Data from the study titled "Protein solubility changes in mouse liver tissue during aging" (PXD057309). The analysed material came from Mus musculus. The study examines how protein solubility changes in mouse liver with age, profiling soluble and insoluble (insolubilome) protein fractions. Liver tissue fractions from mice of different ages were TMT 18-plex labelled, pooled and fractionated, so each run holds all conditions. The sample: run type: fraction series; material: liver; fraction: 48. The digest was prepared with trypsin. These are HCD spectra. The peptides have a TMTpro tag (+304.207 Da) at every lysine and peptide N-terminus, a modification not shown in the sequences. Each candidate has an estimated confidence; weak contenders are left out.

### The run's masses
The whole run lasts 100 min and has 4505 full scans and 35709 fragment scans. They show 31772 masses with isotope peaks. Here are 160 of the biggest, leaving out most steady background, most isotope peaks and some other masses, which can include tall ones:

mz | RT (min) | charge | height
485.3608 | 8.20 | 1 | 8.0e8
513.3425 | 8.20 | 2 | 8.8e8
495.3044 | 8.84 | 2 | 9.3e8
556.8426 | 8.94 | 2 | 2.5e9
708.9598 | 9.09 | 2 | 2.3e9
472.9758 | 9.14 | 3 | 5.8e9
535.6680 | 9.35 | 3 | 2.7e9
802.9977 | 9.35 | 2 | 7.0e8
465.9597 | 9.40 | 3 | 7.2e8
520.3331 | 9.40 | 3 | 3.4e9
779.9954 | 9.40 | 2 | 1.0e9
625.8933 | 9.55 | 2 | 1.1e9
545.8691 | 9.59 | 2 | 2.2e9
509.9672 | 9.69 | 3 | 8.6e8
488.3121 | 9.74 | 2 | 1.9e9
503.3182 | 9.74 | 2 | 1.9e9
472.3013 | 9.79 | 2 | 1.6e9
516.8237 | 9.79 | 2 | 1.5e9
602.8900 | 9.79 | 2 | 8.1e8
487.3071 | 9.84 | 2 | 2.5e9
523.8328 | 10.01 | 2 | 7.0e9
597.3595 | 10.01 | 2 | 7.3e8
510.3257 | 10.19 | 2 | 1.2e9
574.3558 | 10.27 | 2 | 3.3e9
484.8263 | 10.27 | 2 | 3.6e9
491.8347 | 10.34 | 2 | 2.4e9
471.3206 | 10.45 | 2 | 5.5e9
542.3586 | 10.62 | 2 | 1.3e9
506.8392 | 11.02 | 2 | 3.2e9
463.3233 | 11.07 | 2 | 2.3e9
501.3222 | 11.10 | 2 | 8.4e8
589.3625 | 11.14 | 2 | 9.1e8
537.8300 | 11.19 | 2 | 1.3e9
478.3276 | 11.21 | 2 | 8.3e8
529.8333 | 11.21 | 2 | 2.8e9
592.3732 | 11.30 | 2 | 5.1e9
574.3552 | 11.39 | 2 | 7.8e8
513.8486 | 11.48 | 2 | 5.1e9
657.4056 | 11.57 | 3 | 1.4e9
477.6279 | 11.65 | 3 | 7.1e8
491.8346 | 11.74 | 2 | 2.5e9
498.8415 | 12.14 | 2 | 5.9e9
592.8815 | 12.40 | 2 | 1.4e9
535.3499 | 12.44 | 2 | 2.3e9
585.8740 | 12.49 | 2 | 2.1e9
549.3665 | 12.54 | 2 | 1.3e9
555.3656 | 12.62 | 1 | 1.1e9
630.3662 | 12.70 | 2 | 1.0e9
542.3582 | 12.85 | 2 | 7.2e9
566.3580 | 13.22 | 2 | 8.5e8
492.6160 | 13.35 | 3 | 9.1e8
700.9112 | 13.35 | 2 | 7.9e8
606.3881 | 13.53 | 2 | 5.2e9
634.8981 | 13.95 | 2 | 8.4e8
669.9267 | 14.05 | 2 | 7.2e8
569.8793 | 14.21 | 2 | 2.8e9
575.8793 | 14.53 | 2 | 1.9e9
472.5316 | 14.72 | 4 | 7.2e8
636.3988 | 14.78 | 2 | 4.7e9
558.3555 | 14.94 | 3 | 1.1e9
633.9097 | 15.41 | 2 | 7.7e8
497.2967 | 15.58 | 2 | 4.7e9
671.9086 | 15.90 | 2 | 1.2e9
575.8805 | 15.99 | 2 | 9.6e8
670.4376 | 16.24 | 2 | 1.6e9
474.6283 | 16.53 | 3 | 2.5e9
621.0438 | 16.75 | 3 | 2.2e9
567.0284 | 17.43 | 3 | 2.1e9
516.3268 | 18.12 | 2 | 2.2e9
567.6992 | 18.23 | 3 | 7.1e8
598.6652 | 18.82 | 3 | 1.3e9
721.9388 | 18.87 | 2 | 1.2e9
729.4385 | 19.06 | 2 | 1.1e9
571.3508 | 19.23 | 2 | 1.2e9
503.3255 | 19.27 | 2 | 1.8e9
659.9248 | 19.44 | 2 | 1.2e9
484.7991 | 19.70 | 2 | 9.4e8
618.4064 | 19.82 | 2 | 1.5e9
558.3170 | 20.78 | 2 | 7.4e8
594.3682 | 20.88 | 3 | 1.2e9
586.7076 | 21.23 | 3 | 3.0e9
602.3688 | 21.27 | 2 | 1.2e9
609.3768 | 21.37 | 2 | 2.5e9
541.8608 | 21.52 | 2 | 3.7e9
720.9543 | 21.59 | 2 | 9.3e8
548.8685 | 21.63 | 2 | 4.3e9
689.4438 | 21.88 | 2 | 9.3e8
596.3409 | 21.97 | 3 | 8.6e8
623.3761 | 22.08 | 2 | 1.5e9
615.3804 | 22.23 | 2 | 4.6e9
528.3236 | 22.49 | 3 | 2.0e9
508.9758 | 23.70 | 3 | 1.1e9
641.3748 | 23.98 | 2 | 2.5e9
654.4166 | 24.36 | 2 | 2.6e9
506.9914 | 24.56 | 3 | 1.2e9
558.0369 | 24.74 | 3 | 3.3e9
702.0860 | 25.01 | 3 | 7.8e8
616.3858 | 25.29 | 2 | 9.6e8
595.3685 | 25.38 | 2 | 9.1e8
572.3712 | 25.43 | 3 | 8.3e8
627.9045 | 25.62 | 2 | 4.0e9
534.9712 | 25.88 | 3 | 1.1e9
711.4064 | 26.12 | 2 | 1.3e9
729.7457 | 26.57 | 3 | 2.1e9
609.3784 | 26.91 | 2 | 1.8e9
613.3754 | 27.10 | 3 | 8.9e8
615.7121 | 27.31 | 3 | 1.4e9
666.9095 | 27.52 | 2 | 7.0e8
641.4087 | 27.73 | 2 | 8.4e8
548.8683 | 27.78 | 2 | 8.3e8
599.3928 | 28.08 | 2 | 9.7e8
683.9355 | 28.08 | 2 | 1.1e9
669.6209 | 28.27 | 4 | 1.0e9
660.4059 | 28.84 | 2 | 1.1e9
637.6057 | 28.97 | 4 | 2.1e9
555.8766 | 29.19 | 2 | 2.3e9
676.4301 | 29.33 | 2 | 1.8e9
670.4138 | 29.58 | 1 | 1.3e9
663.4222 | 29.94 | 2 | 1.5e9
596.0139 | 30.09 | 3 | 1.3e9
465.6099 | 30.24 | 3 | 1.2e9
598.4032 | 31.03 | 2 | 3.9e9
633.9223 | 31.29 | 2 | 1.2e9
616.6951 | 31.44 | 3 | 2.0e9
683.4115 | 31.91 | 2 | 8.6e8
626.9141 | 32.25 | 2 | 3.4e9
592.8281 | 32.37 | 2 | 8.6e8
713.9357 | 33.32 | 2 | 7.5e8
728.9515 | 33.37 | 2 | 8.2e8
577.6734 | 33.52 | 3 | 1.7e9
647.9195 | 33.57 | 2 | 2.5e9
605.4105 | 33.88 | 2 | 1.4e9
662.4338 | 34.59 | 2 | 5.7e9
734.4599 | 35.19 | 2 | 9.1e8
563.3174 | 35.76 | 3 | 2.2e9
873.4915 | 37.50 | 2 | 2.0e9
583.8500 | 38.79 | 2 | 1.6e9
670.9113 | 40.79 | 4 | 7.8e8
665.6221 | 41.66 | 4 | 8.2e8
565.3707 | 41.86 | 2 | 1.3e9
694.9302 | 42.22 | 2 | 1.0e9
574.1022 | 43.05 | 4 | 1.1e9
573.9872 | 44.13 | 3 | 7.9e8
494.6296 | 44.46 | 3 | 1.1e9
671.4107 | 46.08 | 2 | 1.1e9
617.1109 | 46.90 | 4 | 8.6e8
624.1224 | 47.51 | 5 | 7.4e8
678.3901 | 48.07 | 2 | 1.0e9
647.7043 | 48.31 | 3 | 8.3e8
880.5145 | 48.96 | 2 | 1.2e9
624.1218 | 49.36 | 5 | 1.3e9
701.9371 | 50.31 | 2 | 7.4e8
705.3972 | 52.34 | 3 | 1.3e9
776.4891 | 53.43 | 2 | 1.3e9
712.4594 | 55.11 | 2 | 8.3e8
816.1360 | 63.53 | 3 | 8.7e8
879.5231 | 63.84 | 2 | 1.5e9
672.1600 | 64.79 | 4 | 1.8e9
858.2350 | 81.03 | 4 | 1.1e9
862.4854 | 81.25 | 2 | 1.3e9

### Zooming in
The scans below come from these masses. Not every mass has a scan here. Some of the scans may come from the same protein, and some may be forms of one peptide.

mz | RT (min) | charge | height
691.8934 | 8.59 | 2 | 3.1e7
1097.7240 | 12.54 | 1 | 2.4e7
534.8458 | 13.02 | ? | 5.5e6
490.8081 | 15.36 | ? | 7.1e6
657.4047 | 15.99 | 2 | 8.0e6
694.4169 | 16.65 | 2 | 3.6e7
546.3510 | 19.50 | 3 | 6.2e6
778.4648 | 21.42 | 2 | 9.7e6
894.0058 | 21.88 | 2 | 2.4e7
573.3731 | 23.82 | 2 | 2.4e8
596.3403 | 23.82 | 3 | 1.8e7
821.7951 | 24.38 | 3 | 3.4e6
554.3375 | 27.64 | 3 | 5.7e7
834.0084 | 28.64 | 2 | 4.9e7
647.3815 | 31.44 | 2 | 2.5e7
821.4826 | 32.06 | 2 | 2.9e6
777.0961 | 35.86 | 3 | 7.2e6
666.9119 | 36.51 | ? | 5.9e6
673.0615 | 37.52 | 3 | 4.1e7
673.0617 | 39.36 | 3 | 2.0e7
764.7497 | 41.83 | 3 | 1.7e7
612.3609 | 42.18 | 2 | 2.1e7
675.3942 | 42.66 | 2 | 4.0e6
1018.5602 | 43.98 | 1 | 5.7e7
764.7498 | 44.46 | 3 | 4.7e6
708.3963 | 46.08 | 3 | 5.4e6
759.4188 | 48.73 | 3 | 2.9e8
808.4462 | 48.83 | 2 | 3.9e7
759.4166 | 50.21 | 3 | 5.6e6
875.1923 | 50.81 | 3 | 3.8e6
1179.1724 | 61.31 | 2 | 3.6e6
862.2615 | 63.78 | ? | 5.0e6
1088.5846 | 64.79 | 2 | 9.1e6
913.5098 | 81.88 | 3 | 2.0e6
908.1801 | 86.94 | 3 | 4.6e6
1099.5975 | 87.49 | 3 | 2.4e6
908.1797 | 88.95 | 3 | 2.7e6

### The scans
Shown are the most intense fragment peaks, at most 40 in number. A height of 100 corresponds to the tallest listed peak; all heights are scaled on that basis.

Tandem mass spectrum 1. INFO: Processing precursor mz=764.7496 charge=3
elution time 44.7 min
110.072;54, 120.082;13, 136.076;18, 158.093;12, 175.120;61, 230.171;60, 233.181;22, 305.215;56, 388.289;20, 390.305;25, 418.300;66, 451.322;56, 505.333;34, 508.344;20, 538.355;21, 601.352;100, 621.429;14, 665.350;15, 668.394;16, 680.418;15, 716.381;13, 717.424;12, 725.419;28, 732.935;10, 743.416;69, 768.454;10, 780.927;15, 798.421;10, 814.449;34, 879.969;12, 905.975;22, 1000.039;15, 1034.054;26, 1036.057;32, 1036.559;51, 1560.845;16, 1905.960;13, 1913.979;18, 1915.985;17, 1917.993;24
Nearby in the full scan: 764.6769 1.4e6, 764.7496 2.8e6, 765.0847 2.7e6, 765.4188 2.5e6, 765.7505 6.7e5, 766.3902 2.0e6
Ions assigned: 175.120: y1, 665.350: y5, 418.300: b1, 505.333: b2, 668.394: b3, 725.419: b4, 814.449: b9++, 879.969: b10++, 158.093: y1-NH3, 601.352: y5-CH4SO, 716.381: y6-CH4SO, 1560.845: y11-CH4SO, 390.305: a1, 743.416: parent-CH4SO+++, 136.076: imm(Y), 305.215: cleaved tag
Candidate sequences:
1. LSYGPEEKDMIVM[Oxidation]R [80%]
2. LSYGPEEKDM[Oxidation]IVMR [20%]
The doubt is over which residue is modified.
Protein: Alpha-aminoadipic semialdehyde synthase, mitochondrial (Aass, Q99K67)

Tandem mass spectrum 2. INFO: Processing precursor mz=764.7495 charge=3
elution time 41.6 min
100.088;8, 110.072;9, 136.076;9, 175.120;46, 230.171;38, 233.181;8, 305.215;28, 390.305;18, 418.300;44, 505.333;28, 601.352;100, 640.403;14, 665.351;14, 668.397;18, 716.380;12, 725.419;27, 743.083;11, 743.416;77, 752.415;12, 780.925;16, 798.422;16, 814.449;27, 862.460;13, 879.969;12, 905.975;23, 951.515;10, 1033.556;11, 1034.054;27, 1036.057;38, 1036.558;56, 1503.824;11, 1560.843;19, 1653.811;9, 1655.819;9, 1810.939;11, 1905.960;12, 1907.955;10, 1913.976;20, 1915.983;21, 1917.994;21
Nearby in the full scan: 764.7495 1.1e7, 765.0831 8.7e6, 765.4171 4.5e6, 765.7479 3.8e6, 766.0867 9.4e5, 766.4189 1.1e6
Ions assigned: 175.120: y1, 665.351: y5, 418.300: b1, 505.333: b2, 668.397: b3, 725.419: b4, 951.515: b6, 814.449: b9++, 879.969: b10++, 601.352: y5-CH4SO, 716.380: y6-CH4SO, 1503.824: y10-CH4SO, 1560.843: y11-CH4SO, 1810.939: y13-CH4SO, 390.305: a1, 640.403: a3, 743.416: parent-CH4SO+++, 136.076: imm(Y), 305.215: cleaved tag
Candidate sequences:
1. LSYGPEEKDMIVM[Oxidation]R [85%]
2. LSYGPEEKDM[Oxidation]IVMR [15%]
The doubt is over which residue is modified.
Protein: Alpha-aminoadipic semialdehyde synthase, mitochondrial (Aass, Q99K67)

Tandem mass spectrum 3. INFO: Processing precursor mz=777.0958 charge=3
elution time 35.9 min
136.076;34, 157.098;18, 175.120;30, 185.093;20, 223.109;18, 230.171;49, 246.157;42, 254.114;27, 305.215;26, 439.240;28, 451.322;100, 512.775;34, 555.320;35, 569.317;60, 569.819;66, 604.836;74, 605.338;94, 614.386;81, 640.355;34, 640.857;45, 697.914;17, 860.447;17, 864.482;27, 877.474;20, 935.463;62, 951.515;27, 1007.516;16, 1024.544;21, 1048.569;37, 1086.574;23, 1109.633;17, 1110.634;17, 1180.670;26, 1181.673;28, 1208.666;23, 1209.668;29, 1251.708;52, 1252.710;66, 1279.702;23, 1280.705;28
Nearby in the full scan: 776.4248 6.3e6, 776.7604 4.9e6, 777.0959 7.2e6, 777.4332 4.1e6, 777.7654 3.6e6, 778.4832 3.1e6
Ions assigned: 175.120: y1, 246.157: y2, 935.463: y8, 697.914: b8++, 305.215: cleaved tag
Candidate sequences:
1. SLGVGEKDWTSSVEAR [60%]
Protein: 182 kDa tankyrase-1-binding protein (Tnks1bp1, P58871), if the peptide is right

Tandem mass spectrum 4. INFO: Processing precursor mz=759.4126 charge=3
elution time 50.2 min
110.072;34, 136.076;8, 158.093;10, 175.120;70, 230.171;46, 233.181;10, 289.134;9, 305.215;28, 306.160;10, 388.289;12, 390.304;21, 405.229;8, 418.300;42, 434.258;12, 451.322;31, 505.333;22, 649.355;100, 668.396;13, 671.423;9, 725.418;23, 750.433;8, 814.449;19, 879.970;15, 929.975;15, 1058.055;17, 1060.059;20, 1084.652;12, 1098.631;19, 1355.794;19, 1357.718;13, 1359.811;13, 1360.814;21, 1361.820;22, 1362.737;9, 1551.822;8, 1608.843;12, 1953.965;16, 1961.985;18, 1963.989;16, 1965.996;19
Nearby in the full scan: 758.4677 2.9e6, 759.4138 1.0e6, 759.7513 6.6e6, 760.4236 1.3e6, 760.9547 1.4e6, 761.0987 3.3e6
Compared with scan 2, this peptide measures about 16.01 Da lighter. Shared peaks include that scan's b1, b2, b3, b4, b9++, b10++ and y1. Moved by the same mass: that scan's y5 to 649.355.
Ions assigned: 175.120: y1, 306.160: y2, 405.229: y3, 649.355: y5, 1551.822: y10, 1608.843: y11, 929.975: y13++, 418.300: b1, 505.333: b2, 668.396: b3, 725.418: b4, 814.449: b9++, 879.970: b10++, 158.093: y1-NH3, 289.134: y2-NH3, 390.304: a1, 136.076: imm(Y), 305.215: cleaved tag
Candidate sequences:
1. LSYGPEEKDMIVMR [90%]
Protein: Alpha-aminoadipic semialdehyde synthase, mitochondrial (Aass, Q99K67)

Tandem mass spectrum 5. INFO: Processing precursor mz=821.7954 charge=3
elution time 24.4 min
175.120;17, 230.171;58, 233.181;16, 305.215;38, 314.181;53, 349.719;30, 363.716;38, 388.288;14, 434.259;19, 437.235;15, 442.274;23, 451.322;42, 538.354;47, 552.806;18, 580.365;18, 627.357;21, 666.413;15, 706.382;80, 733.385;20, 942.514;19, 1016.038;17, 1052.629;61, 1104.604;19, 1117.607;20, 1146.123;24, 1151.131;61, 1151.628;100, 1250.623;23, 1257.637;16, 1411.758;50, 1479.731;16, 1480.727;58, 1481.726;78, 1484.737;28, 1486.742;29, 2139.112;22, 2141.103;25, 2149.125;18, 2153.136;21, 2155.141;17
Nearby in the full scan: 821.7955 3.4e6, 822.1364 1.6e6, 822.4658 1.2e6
Ions assigned: 451.322: y1, 580.365: y2, 1411.758: y9, 706.382: y9++, 434.259: b1, 1052.629: b4, 942.514: b11++, 305.215: cleaved tag
Candidate sequences:
1. EKADWSSLSRDEK [90%]
Protein: Cytochrome c oxidase subunit 4 isoform 1, mitochondrial (Cox4i1, P19783)

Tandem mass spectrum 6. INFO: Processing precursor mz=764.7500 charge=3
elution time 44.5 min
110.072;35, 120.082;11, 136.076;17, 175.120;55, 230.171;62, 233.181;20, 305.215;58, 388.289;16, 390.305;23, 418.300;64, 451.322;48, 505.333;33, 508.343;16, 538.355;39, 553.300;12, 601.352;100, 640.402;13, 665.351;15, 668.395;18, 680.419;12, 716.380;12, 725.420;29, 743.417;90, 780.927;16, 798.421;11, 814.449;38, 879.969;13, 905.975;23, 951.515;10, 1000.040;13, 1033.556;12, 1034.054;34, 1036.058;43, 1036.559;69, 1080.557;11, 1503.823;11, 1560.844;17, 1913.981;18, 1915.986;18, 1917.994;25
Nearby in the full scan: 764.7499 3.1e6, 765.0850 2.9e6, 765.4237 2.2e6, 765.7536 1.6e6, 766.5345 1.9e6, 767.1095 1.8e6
Same precursor as scan 2, but 3 min later. Recurring here: that scan's b2, b3, b4, b6, b9++, b10++, y1 and y5.
Ions assigned: 175.120: y1, 665.351: y5, 418.300: b1, 505.333: b2, 668.395: b3, 725.420: b4, 951.515: b6, 1080.557: b7, 814.449: b9++, 879.969: b10++, 601.352: y5-CH4SO, 716.380: y6-CH4SO, 1503.823: y10-CH4SO, 1560.844: y11-CH4SO, 390.305: a1, 640.402: a3, 743.417: parent-CH4SO+++, 136.076: imm(Y), 305.215: cleaved tag
Candidate sequences:
1. LSYGPEEKDMIVM[Oxidation]R [90%]
2. LSYGPEEKDM[Oxidation]IVMR [10%]
The doubt is over which residue is modified.
Protein: Alpha-aminoadipic semialdehyde synthase, mitochondrial (Aass, Q99K67)

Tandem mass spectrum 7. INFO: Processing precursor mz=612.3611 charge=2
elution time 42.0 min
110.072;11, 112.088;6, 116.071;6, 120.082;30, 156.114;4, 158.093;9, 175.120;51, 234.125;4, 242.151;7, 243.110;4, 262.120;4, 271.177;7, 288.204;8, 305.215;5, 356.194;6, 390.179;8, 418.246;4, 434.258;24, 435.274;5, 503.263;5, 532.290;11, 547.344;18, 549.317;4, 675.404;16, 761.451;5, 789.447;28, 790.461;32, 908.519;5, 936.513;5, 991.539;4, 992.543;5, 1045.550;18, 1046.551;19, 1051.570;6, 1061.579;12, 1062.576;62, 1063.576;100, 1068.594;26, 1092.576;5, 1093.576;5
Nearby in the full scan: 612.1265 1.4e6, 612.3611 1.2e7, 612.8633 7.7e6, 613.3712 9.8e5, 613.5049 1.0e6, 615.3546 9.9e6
Ions assigned: 175.120: y1, 288.204: y2, 435.274: y3, 549.317: y4, 790.461: y6, 434.258: b1, 547.344: b2, 675.404: b3, 789.447: b4, 936.513: b5, 158.093: y1-NH3, 271.177: y2-NH3, 418.246: y3-NH3, 532.290: y4-NH3, 761.451: a4, 908.519: a5, 234.125: int(NF-CO), 242.151: int(LQ), 243.110: int(QN), 262.120: int(NF), 356.194: int(LQN), 390.179: int(QNF), 503.263: int(LQNF), 112.088: imm(R-NH3), 120.082: imm(F), 305.215: cleaved tag
Candidate sequences:
1. ELQNFLR [99%]
Protein: Inositol 1,4,5-trisphosphate-gated calcium channel ITPR2 (Itpr2, Q9Z329) (or a close relative)

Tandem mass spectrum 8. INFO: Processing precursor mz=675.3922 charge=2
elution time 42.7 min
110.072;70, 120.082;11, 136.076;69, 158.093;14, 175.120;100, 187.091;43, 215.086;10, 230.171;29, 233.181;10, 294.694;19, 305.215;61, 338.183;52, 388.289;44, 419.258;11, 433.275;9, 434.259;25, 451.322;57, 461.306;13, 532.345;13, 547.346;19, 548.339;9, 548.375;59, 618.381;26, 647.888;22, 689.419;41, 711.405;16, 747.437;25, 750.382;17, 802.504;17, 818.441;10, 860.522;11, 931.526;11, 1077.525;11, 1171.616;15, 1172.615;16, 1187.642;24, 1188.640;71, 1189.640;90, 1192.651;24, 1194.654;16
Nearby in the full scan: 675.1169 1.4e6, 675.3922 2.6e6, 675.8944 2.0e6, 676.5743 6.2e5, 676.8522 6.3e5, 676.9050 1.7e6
Ions assigned: 175.120: y1, 818.441: y7, 931.526: y8, 419.258: b1, 532.345: b2, 747.437: b4, 860.522: b5, 158.093: y1-NH3, 305.215: cleaved tag
Candidate sequences:
1. NLSQILSDR [99%]
Protein: Stomatin (Stom, P54116)

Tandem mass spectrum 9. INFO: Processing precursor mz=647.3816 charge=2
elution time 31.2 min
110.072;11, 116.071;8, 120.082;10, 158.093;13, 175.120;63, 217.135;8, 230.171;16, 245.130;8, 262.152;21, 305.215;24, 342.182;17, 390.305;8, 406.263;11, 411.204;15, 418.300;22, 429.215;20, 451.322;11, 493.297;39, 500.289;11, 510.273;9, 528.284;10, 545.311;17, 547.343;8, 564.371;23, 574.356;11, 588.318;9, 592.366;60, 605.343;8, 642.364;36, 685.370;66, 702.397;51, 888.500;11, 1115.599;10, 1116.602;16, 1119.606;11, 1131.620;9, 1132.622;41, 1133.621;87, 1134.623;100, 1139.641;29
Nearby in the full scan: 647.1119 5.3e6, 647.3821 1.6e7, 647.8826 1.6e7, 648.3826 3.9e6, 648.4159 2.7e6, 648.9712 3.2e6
Ions assigned: 175.120: y1, 605.343: y5, 702.397: y6, 888.500: y8, 406.263: b1, 493.297: b2, 592.366: b3, 158.093: y1-NH3, 588.318: y5-NH3, 685.370: y6-NH3, 574.356: b3-H2O, 564.371: a3, 342.182: int(PPF), 429.215: int(PPFS), 528.284: int(PPFSV), 120.082: imm(F), 305.215: cleaved tag
Candidate sequences:
1. TSVPPFSVR [98%]
Protein: Carbonic anhydrase 14 (Ca14, Q9WVT6)

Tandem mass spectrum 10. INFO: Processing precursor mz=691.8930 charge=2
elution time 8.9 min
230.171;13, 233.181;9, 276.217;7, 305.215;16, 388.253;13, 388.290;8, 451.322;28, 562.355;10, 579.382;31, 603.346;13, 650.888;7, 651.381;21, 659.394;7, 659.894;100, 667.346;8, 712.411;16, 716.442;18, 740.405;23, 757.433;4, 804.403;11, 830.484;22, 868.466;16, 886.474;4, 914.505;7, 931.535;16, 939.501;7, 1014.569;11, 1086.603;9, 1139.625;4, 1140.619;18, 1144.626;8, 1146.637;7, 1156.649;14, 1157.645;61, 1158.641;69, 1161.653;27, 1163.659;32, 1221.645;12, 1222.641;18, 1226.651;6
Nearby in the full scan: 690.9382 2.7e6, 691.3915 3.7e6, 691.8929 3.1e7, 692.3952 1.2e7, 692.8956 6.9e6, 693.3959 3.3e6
Ions assigned: 451.322: y1, 579.382: y2, 931.535: y6, 804.403: b5, 562.355: y2-NH3, 914.505: y6-NH3, 740.405: b5-CH4SO, 659.894: parent-CH4SO++, 305.215: cleaved tag
Candidate sequences:
1. M[Oxidation]GHSAQK [55%]
Protein: Lysine-specific histone demethylase 1B (Kdm1b, Q8CIG3), if the peptide is right

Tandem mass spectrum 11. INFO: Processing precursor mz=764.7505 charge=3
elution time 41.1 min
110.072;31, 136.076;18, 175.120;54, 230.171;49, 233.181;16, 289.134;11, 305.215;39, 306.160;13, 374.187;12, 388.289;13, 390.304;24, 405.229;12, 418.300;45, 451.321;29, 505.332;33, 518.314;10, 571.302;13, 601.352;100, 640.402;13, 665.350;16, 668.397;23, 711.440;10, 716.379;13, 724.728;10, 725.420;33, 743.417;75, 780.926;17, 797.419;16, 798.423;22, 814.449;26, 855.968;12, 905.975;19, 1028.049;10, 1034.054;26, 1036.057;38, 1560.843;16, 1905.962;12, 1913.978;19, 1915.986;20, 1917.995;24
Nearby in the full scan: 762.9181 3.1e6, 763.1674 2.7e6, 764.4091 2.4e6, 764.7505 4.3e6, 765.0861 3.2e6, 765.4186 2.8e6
The same precursor as scan 6, but 3 min earlier. A modification may sit on another residue here, which would move the fragments between the two sites. The peaks in common include scan 6's b1, b2, b3, b4, b9++, y1 and y5.
Ions assigned: 175.120: y1, 306.160: y2, 405.229: y3, 518.314: y4, 665.350: y5, 418.300: b1, 505.332: b2, 668.397: b3, 725.420: b4, 814.449: b9++, 289.134: y2-NH3, 601.352: y5-CH4SO, 716.379: y6-CH4SO, 1560.843: y11-CH4SO, 390.304: a1, 640.402: a3, 743.417: parent-CH4SO+++, 136.076: imm(Y), 305.215: cleaved tag
Candidate sequences:
1. LSYGPEEKDM[Oxidation]IVMR [99%]
Protein: Alpha-aminoadipic semialdehyde synthase, mitochondrial (Aass, Q99K67)

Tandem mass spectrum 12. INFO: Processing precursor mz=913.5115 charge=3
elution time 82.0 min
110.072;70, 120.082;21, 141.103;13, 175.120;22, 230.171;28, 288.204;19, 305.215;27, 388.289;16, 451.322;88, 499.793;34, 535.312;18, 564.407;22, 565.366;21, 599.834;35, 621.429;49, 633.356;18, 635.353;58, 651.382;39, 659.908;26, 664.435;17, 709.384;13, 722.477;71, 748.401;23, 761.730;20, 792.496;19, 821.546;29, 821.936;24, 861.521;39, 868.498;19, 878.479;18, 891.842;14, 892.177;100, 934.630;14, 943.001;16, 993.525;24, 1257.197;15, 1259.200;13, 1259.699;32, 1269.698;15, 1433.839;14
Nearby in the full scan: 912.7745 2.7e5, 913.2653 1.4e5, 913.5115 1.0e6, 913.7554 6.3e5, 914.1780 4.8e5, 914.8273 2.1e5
Ions assigned: 175.120: y1, 288.204: y2, 659.908: y8++, 1433.839: y9, 633.356: b3, 892.177: parent-CH4SO+++, 305.215: cleaved tag
Candidate sequences:
1. AQEANM[Oxidation]NLLDEVLKQEIR [90%]
Protein: Alpha-aminoadipic semialdehyde synthase, mitochondrial (Aass, Q99K67)

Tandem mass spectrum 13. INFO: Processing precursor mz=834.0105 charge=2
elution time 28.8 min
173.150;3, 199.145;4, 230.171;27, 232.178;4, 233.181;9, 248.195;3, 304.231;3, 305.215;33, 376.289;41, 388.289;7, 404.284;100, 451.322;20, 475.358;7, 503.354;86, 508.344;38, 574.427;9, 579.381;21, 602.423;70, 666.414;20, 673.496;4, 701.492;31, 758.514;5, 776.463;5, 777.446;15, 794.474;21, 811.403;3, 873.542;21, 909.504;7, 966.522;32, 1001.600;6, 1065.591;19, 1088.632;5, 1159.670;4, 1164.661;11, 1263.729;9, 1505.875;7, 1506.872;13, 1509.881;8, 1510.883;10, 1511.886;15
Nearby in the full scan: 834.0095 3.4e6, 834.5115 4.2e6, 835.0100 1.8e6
Ions assigned: 451.322: y1, 508.344: y2, 579.381: y3, 666.414: y4, 794.474: y5, 909.504: y6, 966.522: y7, 1065.591: y8, 1164.661: y9, 1263.729: y10, 404.284: b1, 503.354: b2, 602.423: b3, 701.492: b4, 758.514: b5, 873.542: b6, 1001.600: b7, 1088.632: b8, 1159.670: b9, 776.463: y5-H2O, 777.446: y5-NH3, 376.289: a1, 475.358: a2, 574.427: a3, 673.496: a4, 199.145: int(VV), 305.215: cleaved tag
Candidate sequences:
1. VVVVGDQSAGK [99%]
Protein: Dynamin-like GTPase OPA1, mitochondrial (Opa1, P58281)

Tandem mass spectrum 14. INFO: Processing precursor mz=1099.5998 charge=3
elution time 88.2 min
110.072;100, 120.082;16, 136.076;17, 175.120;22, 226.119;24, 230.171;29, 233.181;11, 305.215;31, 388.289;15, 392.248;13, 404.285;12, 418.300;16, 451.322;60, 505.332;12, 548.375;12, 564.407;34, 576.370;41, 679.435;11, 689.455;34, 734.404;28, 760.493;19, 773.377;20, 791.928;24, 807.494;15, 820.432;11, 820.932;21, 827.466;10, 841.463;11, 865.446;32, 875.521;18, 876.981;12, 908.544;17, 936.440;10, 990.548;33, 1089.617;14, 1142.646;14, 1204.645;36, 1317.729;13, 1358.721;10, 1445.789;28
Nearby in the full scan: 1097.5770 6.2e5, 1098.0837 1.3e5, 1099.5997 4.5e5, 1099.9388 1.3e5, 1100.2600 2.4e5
Ions assigned: 451.322: y1, 564.407: y2, 679.435: y3, 807.494: y5, 908.544: y6, 1142.646: y8, 1358.721: y10, 392.248: b1, 505.332: b2, 576.370: b3, 689.455: b4, 760.493: b5, 875.521: b6, 990.548: b7, 1089.617: b8, 1204.645: b9, 1317.729: b10, 1445.789: b11, 791.928: b12++, 841.463: b13++, 876.981: b14++, 548.375: a3, 110.072: imm(H), 120.082: imm(F), 305.215: cleaved tag
Candidate sequences:
1. SLALADDVDLQHVASVTDSFTGADLK [99%]
Protein: Peroxisomal ATPase PEX1 (Pex1, Q5BL07)

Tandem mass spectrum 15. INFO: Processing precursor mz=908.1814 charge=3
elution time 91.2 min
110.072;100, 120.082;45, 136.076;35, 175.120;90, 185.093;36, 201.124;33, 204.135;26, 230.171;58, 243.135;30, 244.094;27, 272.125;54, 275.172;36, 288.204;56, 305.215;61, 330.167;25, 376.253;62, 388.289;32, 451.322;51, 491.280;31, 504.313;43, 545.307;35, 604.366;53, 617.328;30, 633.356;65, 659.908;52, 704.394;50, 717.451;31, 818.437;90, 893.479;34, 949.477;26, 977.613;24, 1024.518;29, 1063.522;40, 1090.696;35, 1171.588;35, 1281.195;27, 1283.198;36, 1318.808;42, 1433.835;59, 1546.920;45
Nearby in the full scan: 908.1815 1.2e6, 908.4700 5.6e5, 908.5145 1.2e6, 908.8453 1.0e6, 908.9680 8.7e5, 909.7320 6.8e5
Relative to scan 12, this peptide measures about 15.99 Da lighter. Shared peaks include that scan's b3, y1, y2, y8++ and y9.
Ions assigned: 175.120: y1, 288.204: y2, 545.307: y4, 977.613: y5, 1090.696: y6, 1318.808: y8, 659.908: y8++, 1433.835: y9, 1546.920: y10, 376.253: b1, 504.313: b2, 633.356: b3, 704.394: b4, 818.437: b5, 949.477: b6, 1063.522: b7, 243.135: int(EI), 305.215: cleaved tag
Candidate sequences:
1. AQEANMNLLDEVLKQEIR [99%]
Protein: Alpha-aminoadipic semialdehyde synthase, mitochondrial (Aass, Q99K67)

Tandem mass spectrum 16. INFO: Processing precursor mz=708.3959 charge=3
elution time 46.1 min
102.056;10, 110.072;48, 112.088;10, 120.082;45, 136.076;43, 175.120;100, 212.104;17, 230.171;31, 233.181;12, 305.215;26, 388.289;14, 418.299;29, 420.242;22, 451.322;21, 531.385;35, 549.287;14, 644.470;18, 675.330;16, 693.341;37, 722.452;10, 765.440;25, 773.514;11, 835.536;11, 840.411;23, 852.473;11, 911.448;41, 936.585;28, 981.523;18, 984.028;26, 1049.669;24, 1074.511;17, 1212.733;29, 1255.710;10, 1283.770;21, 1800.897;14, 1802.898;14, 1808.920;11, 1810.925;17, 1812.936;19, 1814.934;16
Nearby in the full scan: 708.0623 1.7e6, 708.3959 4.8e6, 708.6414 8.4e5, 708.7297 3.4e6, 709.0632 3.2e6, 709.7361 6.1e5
Ions assigned: 175.120: y1, 722.452: y3, 835.536: y4, 936.585: y5, 1049.669: y6, 1212.733: y7, 1283.770: y8, 852.473: y12++, 420.242: b1, 549.287: b2, 693.341: b4, 840.411: b5, 911.448: b6, 1074.511: b7, 675.330: b4-H2O, 102.056: imm(E), 112.088: imm(R-NH3), 120.082: imm(F), 136.076: imm(Y), 305.215: cleaved tag
Candidate sequences:
1. DEGSFAYLTIKDR [99%]
Protein: Damage-control phosphatase ARMT1 (Armt1, A6H630)

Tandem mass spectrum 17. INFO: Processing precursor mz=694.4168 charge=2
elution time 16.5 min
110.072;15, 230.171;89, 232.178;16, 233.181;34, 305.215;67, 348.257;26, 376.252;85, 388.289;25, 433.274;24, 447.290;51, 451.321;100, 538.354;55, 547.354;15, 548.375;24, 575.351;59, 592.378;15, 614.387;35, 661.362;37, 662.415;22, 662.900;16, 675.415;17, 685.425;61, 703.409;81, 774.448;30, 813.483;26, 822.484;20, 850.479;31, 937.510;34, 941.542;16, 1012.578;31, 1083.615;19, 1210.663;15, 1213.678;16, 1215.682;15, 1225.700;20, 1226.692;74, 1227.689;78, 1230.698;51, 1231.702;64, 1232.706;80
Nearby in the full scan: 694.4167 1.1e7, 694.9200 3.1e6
Ions assigned: 451.321: y1, 538.354: y2, 685.425: y3, 813.483: y4, 941.542: y5, 1012.578: y6, 376.252: b1, 447.290: b2, 575.351: b3, 703.409: b4, 850.479: b5, 937.510: b6, 348.257: a1, 547.354: a3, 675.415: a4, 822.484: a5, 305.215: cleaved tag
Candidate sequences:
1. AAQQFSK [99%]
Protein: Unconventional myosin-XVIIIa (Myo18a, Q9JMH9)

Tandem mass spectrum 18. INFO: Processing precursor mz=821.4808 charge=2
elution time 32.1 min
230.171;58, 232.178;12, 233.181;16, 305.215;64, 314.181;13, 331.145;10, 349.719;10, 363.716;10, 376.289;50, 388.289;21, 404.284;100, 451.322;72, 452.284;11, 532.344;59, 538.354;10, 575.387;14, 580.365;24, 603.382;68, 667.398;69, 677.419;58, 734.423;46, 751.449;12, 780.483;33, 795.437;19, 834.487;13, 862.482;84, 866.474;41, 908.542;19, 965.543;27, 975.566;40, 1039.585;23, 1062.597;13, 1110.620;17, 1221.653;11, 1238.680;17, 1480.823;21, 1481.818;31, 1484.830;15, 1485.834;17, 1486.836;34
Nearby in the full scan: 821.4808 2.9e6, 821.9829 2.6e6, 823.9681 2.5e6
Ions assigned: 451.322: y1, 580.365: y2, 667.398: y3, 780.483: y4, 908.542: y5, 1039.585: y6, 1110.620: y7, 1238.680: y8, 404.284: b1, 532.344: b2, 603.382: b3, 734.423: b4, 862.482: b5, 975.566: b6, 1062.597: b7, 1221.653: y8-NH3, 376.289: a1, 575.387: a3, 834.487: a5, 331.145: int(QAM), 305.215: cleaved tag
Candidate sequences:
1. VQAMQISEK [99%]
Protein: Protein CDV3 (Cdv3, Q4VAA2)

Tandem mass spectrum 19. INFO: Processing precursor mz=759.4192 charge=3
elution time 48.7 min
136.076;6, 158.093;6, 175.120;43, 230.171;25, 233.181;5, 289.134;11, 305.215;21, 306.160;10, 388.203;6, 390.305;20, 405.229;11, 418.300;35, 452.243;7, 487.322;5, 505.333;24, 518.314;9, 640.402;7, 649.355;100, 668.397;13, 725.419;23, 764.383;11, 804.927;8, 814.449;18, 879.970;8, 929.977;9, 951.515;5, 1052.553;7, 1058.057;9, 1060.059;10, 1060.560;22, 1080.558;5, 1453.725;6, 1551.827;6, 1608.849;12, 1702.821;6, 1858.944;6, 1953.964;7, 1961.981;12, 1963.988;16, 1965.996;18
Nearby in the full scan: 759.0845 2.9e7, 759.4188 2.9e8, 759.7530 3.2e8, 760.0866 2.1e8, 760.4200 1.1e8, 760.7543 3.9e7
The same precursor as scan 4, but 2 min earlier. Shared peaks include that scan's b10++, y1, y2, y3, y5, y10, y11 and y13++.
Ions assigned: 175.120: y1, 306.160: y2, 405.229: y3, 518.314: y4, 649.355: y5, 764.383: y6, 1551.827: y10, 1608.849: y11, 804.927: y11++, 1858.944: y13, 929.977: y13++, 418.300: b1, 505.333: b2, 668.397: b3, 725.419: b4, 951.515: b6, 1080.558: b7, 814.449: b9++, 879.970: b10++, 158.093: y1-NH3, 289.134: y2-NH3, 388.203: y3-NH3, 487.322: b2-H2O, 390.305: a1, 640.402: a3, 136.076: imm(Y), 305.215: cleaved tag
Candidate sequences:
1. LSYGPEEKDMIVMR [99%]
Protein: Alpha-aminoadipic semialdehyde synthase, mitochondrial (Aass, Q99K67)

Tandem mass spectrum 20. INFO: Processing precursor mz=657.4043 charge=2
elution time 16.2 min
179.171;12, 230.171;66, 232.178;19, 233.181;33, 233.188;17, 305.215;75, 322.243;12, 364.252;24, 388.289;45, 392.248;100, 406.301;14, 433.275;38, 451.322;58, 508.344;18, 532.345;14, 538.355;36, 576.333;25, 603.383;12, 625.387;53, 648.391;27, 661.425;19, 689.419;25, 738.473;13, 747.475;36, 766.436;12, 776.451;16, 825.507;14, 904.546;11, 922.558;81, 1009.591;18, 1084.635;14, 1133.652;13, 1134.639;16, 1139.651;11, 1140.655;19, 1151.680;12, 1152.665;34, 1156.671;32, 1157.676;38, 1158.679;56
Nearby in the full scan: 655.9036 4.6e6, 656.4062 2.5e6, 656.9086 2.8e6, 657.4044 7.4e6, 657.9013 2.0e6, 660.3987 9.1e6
Ions assigned: 451.322: y1, 538.355: y2, 625.387: y3, 738.473: y4, 825.507: y5, 922.558: y6, 392.248: b1, 576.333: b3, 689.419: b4, 776.451: b5, 904.546: y6-H2O, 364.252: a1, 661.425: a4, 648.391: parent-H2O++, 305.215: cleaved tag
Candidate sequences:
1. SPSLSSK [99%]
Protein: Serine/arginine repetitive matrix protein 1 (Srrm1, Q52KI8) (or a close relative)

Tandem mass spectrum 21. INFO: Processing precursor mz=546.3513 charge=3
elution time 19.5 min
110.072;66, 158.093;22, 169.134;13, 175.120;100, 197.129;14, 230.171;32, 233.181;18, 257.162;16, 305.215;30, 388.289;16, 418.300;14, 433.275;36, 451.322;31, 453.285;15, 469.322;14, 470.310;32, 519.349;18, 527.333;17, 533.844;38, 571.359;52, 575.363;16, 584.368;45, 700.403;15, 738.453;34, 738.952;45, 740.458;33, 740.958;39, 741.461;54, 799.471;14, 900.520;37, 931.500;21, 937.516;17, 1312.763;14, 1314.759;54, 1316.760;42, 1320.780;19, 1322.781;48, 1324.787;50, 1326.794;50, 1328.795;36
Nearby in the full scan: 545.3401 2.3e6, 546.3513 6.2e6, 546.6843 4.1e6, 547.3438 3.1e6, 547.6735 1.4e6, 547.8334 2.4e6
Ions assigned: 175.120: y1, 470.310: y4, 571.359: y5, 700.403: y6, 799.471: y7, 900.520: y8, 469.322: b3++, 533.844: b4++, 584.368: b5++, 158.093: y1-NH3, 257.162: y2-NH3, 453.285: y4-NH3, 575.363: b5-H2O++, 305.215: cleaved tag
Candidate sequences:
1. KTVETPVVR [99%]
Protein: Damage-control phosphatase ARMT1 (Armt1, A6H630)

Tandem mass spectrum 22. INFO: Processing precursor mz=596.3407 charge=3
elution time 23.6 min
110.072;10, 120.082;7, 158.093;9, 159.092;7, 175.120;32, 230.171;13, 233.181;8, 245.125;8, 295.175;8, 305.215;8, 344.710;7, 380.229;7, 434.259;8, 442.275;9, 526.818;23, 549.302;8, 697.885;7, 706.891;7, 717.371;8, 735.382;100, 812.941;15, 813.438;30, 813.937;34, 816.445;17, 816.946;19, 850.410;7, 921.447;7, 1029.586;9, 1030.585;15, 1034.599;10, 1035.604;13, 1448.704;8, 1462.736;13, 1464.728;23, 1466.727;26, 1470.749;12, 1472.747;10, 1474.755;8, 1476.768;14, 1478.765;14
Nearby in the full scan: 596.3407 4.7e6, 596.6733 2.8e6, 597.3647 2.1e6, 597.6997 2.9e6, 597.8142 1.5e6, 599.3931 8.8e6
Ions assigned: 175.120: y1, 549.302: y5, 735.382: y6, 850.410: y7, 921.447: y8, 434.259: b1, 526.818: b4++, 706.891: b7++, 158.093: y1-NH3, 245.125: y2-NH3, 717.371: y6-H2O, 1035.604: b4-NH3, 697.885: b7-H2O++, 159.092: imm(W), 305.215: cleaved tag
Candidate sequences:
1. EKADWSSLSR [99%]
Protein: Cytochrome c oxidase subunit 4 isoform 1, mitochondrial (Cox4i1, P19783)

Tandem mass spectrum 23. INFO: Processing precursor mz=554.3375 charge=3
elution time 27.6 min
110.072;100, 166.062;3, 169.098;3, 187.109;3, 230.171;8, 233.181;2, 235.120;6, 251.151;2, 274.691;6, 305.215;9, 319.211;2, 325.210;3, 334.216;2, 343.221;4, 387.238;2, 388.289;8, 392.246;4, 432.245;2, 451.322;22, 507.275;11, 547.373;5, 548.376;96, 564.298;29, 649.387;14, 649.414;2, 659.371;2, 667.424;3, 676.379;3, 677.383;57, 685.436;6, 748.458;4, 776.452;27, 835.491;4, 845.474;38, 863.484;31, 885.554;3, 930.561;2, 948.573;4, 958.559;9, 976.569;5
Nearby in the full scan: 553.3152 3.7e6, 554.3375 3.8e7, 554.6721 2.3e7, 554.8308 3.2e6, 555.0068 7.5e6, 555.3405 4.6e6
Ions assigned: 451.322: y1, 548.376: y2, 274.691: y2++, 685.436: y3, 343.221: y3++, 885.554: y5, 392.246: b1, 507.275: b2, 564.298: b3, 677.383: b4, 776.452: b5, 863.484: b6, 976.569: b7, 667.424: y3-H2O, 659.371: b4-H2O, 845.474: b6-H2O, 958.559: b7-H2O, 649.387: a4, 748.458: a5, 835.491: a6, 948.573: a7, 169.098: int(VS-H2O), 187.109: int(VS), 235.120: int(HP), 251.151: int(IH), 110.072: imm(H), 305.215: cleaved tag
Candidate sequences:
1. SDGLVSIHPK [99%]
Protein: ATP-dependent DNA/RNA helicase DHX36 (Dhx36, Q8VHK9)

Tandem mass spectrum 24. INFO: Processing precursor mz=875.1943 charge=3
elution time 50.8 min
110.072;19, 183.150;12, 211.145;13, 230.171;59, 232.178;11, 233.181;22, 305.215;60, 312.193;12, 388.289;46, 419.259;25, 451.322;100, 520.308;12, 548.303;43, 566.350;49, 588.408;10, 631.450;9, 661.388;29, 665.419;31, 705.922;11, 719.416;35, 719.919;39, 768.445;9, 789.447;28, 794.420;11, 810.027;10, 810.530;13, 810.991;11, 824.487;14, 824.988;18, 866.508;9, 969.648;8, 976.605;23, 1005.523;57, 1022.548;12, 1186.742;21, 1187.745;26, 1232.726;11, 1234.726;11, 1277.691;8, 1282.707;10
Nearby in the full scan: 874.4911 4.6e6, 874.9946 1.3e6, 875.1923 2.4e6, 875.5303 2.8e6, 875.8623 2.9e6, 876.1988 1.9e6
Ions assigned: 451.322: y1, 566.350: y2, 665.419: y3, 976.605: y6, 1186.742: y8, 810.027: y9++, 419.259: b1, 548.303: b2, 661.388: b3, 789.447: b4, 1005.523: b6, 719.416: b7++, 824.487: b9++, 520.308: a2, 183.150: int(PI-CO), 211.145: int(PI), 312.193: int(PIT), 305.215: cleaved tag, 719.919: b7++ isotope, 810.530: y9++ isotope, 824.988: b9++ isotope, 1187.745: y8 isotope
Candidate sequences:
1. NELQTDKPITPLVDK [99%]
Protein: Damage-control phosphatase ARMT1 (Armt1, A6H630)

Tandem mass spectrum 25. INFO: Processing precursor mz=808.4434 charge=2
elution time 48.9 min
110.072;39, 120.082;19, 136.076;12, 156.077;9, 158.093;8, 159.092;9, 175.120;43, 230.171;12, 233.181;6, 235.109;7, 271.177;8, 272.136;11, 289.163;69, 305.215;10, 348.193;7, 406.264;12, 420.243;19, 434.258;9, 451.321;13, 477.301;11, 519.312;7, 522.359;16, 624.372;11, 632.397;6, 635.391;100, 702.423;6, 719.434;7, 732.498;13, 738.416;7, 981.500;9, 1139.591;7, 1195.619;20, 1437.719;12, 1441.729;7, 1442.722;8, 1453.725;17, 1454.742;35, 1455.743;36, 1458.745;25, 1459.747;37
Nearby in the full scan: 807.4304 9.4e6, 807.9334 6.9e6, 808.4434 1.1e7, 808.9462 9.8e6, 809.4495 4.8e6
Ions assigned: 175.120: y1, 635.391: y5, 1139.591: y9, 406.264: b1, 477.301: b2, 624.372: b3, 738.416: b4, 981.500: b6, 158.093: y1-NH3, 271.177: y2-NH3, 348.193: int(SFL), 120.082: imm(F), 305.215: cleaved tag
Candidate sequences:
1. TAFNQDSFLLR [99%]
Protein: UDP-glucuronosyltransferase 1A1 (Ugt1a1, Q63886)

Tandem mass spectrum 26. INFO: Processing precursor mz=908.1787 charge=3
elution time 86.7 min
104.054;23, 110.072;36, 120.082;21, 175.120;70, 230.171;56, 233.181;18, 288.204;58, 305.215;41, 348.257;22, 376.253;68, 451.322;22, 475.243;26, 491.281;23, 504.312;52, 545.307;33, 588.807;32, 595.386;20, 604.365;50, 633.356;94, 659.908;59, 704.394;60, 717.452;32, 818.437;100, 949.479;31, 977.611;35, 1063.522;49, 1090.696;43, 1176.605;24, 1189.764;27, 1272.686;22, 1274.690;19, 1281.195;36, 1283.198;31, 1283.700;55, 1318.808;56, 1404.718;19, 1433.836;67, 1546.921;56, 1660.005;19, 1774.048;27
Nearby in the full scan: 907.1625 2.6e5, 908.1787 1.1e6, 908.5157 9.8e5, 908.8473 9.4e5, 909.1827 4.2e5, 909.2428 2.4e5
Same precursor as scan 15, but 5 min earlier. Shared peaks include that scan's y2, y4, y5, y6, y8, y8++, y9 and y10.
Ions assigned: 175.120: y1, 288.204: y2, 545.307: y4, 977.611: y5, 1090.696: y6, 1189.764: y7, 595.386: y7++, 1318.808: y8, 659.908: y8++, 1433.836: y9, 1546.921: y10, 1660.005: y11, 1774.048: y12, 376.253: b1, 504.312: b2, 633.356: b3, 704.394: b4, 818.437: b5, 949.479: b6, 1063.522: b7, 1176.605: b8, 1404.718: b10, 348.257: a1, 104.054: imm(M), 305.215: cleaved tag
Candidate sequences:
1. AQEANMNLLDEVLKQEIR [99%]
Protein: Alpha-aminoadipic semialdehyde synthase, mitochondrial (Aass, Q99K67)

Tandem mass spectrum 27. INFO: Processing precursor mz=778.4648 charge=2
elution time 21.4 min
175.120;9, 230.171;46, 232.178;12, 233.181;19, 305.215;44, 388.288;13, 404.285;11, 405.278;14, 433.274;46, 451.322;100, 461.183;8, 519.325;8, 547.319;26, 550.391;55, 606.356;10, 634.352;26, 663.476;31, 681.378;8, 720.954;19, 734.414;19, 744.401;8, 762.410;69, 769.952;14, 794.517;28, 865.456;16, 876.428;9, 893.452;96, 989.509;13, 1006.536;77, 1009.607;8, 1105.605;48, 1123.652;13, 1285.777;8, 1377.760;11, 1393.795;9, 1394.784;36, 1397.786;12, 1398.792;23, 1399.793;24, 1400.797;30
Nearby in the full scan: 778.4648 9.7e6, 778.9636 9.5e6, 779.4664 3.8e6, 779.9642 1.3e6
Ions assigned: 451.322: y1, 550.391: y2, 663.476: y3, 794.517: y4, 1009.607: y6, 1123.652: y7, 433.274: b1, 547.319: b2, 634.352: b3, 762.410: b4, 893.452: b5, 1006.536: b6, 1105.605: b7, 744.401: b4-H2O, 876.428: b5-NH3, 989.509: b6-NH3, 405.278: a1, 519.325: a2, 606.356: a3, 734.414: a4, 865.456: a5, 769.952: parent-NH3++, 461.183: int(NSQM), 305.215: cleaved tag
Candidate sequences:
1. QNSQMIVK [99%]
Protein: Unconventional myosin-XVIIIa (Myo18a, Q9JMH9)

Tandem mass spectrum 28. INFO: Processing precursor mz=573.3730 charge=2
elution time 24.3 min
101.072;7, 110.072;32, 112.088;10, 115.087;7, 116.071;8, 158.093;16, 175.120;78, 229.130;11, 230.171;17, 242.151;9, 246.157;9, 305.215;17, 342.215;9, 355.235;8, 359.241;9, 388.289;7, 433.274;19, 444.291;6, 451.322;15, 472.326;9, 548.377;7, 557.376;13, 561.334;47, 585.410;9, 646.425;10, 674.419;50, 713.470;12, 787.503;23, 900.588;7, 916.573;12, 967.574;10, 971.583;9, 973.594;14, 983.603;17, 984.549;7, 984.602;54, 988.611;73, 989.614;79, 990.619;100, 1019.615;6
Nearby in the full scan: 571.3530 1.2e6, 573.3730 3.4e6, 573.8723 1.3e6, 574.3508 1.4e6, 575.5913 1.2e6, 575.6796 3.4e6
Ions assigned: 175.120: y1, 246.157: y2, 359.241: y3, 472.326: y4, 585.410: y5, 713.470: y6, 433.274: b1, 561.334: b2, 674.419: b3, 787.503: b4, 900.588: b5, 158.093: y1-NH3, 229.130: y2-NH3, 342.215: y3-NH3, 646.425: a3, 355.235: int(QLI), 101.072: imm(Q), 112.088: imm(R-NH3), 305.215: cleaved tag
Candidate sequences:
1. QQLILAR [99%]
Protein: 26S proteasome non-ATPase regulatory subunit 8 (Psmd8, Q9CX56)

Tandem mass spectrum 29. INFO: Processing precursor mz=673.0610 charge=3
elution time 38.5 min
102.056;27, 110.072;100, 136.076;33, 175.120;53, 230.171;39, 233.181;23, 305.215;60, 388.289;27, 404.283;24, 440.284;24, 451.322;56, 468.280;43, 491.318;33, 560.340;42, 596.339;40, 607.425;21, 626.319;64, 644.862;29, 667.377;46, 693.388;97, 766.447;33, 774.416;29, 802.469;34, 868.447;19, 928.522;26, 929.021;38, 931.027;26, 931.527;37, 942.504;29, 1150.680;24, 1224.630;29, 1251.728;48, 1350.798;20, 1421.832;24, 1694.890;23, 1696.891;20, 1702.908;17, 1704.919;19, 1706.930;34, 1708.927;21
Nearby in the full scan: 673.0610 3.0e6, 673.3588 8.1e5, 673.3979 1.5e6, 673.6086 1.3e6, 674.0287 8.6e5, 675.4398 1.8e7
Ions assigned: 175.120: y1, 607.425: y2, 1150.680: y7, 1251.728: y8, 1350.798: y9, 1421.832: y10, 468.280: b1, 596.339: b2, 667.377: b3, 766.447: b4, 440.284: a1, 102.056: imm(E), 136.076: imm(Y), 305.215: cleaved tag
Candidate sequences:
1. YQAVTATLEEKR [99%]
Protein: Large ribosomal subunit protein uL13 (Rpl13a, P19253)

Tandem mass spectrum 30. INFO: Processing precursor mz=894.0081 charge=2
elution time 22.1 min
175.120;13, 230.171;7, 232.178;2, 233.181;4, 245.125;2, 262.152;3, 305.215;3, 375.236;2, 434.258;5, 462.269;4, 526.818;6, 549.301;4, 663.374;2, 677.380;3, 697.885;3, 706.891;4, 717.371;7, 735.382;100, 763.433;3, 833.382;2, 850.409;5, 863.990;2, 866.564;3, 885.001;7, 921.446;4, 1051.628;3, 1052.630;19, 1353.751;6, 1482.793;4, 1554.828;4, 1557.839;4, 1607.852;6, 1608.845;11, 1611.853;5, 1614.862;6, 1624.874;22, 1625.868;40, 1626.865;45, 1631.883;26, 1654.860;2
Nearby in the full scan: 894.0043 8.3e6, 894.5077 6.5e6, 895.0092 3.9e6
Same neutral mass as scan 22, at another charge, but 2 min earlier. Shared peaks include scan 22's b1, b7++, y1, y5, y6, y7 and y8.
Ions assigned: 175.120: y1, 262.152: y2, 375.236: y3, 462.269: y4, 549.301: y5, 735.382: y6, 850.409: y7, 921.446: y8, 1353.751: y9, 677.380: y9++, 434.258: b1, 866.564: b2, 1052.630: b4, 663.374: b6++, 706.891: b7++, 763.433: b8++, 245.125: y2-NH3, 717.371: y6-H2O, 833.382: y7-NH3, 697.885: b7-H2O++, 885.001: parent-H2O++, 305.215: cleaved tag
Candidate sequences:
1. EKADWSSLSR [99%]
Protein: Cytochrome c oxidase subunit 4 isoform 1, mitochondrial (Cox4i1, P19783)

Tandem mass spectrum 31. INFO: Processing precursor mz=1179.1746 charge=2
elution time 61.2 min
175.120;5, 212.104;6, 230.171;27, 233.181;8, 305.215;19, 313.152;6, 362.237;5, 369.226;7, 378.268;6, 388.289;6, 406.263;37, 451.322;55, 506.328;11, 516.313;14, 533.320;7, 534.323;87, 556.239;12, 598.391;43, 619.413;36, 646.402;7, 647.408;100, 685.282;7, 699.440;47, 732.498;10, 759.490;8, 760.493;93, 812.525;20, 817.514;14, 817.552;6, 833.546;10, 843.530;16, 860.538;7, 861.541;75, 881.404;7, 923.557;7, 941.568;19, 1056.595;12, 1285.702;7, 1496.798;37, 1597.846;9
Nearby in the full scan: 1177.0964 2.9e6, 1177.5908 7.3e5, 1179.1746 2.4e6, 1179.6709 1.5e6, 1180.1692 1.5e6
Ions assigned: 451.322: y1, 598.391: y2, 699.440: y3, 812.525: y4, 941.568: y5, 1056.595: y6, 1285.702: y8, 1496.798: y10, 1597.846: y11, 406.263: b1, 534.323: b2, 647.408: b3, 760.493: b4, 861.541: b5, 923.557: y5-H2O, 516.313: b2-H2O, 843.530: b5-H2O, 378.268: a1, 506.328: a2, 619.413: a3, 732.498: a4, 833.546: a5, 212.104: int(PN), 313.152: int(TPN), 556.239: int(PNTQD), 685.282: int(PNTQDE), 305.215: cleaved tag
Candidate sequences:
1. TQILTPNTQDELTFK [99%]
Protein: N-acetylgalactosamine kinase (Galk2, Q68FH4)

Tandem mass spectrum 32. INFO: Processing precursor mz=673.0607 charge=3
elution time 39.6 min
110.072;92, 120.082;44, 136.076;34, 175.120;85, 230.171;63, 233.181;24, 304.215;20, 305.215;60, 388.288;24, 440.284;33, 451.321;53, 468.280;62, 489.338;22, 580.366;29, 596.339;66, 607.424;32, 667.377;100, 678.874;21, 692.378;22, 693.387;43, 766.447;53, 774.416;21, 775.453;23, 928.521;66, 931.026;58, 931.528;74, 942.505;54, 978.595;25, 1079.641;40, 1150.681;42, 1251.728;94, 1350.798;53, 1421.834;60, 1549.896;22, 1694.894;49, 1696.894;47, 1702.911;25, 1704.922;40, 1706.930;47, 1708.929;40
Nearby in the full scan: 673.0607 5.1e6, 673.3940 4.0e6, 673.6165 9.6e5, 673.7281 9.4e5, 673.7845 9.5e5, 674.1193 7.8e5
Same precursor as scan 29. Shared peaks include that scan's b3, b4, y1, y2, y7, y8, y9 and y10.
Ions assigned: 175.120: y1, 607.424: y2, 304.215: y2++, 978.595: y5, 1079.641: y6, 1150.681: y7, 1251.728: y8, 1350.798: y9, 1421.834: y10, 1549.896: y11, 775.453: y11++, 468.280: b1, 596.339: b2, 667.377: b3, 766.447: b4, 440.284: a1, 136.076: imm(Y), 305.215: cleaved tag
Candidate sequences:
1. YQAVTATLEEKR [99%]
Protein: Large ribosomal subunit protein uL13 (Rpl13a, P19253)

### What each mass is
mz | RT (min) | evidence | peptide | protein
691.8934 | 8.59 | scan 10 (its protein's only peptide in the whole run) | M[Oxidation]GHSAQK (uncertain) | Kdm1b, if the peptide is right (rests on one peptide)
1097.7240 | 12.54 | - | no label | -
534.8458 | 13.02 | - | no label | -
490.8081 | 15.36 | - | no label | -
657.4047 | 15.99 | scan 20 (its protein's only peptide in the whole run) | SPSLSSK | Srrm1 (or a close relative) (rests on one peptide)
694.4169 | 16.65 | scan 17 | AAQQFSK | Myo18a
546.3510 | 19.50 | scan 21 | KTVETPVVR | Armt1
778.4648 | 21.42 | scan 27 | QNSQMIVK | Myo18a
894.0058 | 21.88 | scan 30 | EKADWSSLSR | Cox4i1
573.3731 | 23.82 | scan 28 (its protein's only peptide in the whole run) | QQLILAR | Psmd8 (rests on one peptide)
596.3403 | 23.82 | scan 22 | EKADWSSLSR | Cox4i1
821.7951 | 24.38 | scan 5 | EKADWSSLSRDEK | Cox4i1
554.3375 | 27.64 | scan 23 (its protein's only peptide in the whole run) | SDGLVSIHPK | Dhx36 (rests on one peptide)
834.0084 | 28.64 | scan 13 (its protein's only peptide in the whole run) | VVVVGDQSAGK | Opa1 (rests on one peptide)
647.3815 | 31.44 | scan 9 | TSVPPFSVR | Ca14
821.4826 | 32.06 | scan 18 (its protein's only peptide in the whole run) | VQAMQISEK | Cdv3 (rests on one peptide)
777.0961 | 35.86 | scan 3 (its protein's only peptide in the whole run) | SLGVGEKDWTSSVEAR (uncertain) | Tnks1bp1, if the peptide is right (rests on one peptide)
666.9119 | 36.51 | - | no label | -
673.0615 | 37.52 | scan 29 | YQAVTATLEEKR | Rpl13a
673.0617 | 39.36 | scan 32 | YQAVTATLEEKR | Rpl13a
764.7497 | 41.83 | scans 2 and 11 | LSYGPEEKDM[Oxidation]IVMR | Aass
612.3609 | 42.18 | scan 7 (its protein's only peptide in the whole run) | ELQNFLR | Itpr2 (or a close relative) (rests on one peptide)
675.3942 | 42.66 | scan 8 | NLSQILSDR | Stom
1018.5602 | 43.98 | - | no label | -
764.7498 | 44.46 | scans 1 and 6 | LSYGPEEKDMIVM[Oxidation]R (site uncertain) | Aass
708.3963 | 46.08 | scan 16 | DEGSFAYLTIKDR | Armt1
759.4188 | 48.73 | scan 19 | LSYGPEEKDMIVMR | Aass
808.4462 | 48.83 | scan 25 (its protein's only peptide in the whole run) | TAFNQDSFLLR | Ugt1a1 (rests on one peptide)
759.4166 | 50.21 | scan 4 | LSYGPEEKDMIVMR | Aass
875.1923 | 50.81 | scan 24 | NELQTDKPITPLVDK | Armt1
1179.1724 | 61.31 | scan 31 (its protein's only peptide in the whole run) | TQILTPNTQDELTFK | Galk2 (rests on one peptide)
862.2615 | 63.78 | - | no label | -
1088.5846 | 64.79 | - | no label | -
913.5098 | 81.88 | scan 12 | AQEANM[Oxidation]NLLDEVLKQEIR | Aass
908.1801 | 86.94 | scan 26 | AQEANMNLLDEVLKQEIR | Aass
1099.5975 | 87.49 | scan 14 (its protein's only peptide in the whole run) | SLALADDVDLQHVASVTDSFTGADLK | Pex1 (rests on one peptide)
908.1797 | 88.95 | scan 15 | AQEANMNLLDEVLKQEIR | Aass

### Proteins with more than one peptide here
- Scans 1, 2, 4, 6, 11, 12, 15, 19 and 26: 2 peptides of Alpha-aminoadipic semialdehyde synthase, mitochondrial (Aass, Q99K67). These scans cover residues 115-132 and 826-839 of its 926 residues.
- Scans 5, 22 and 30: 2 peptides of Cytochrome c oxidase subunit 4 isoform 1, mitochondrial (Cox4i1, P19783). These scans cover residues 66-78 of its 169 residues.
- Scans 16, 21 and 24: 3 peptides of Damage-control phosphatase ARMT1 (Armt1, A6H630). These scans cover residues 12-24, 67-81 and 237-245 of its 439 residues.
- Scans 17 and 27: 2 peptides of Unconventional myosin-XVIIIa (Myo18a, Q9JMH9). These scans cover residues 130-137 and 638-644 of its 2050 residues.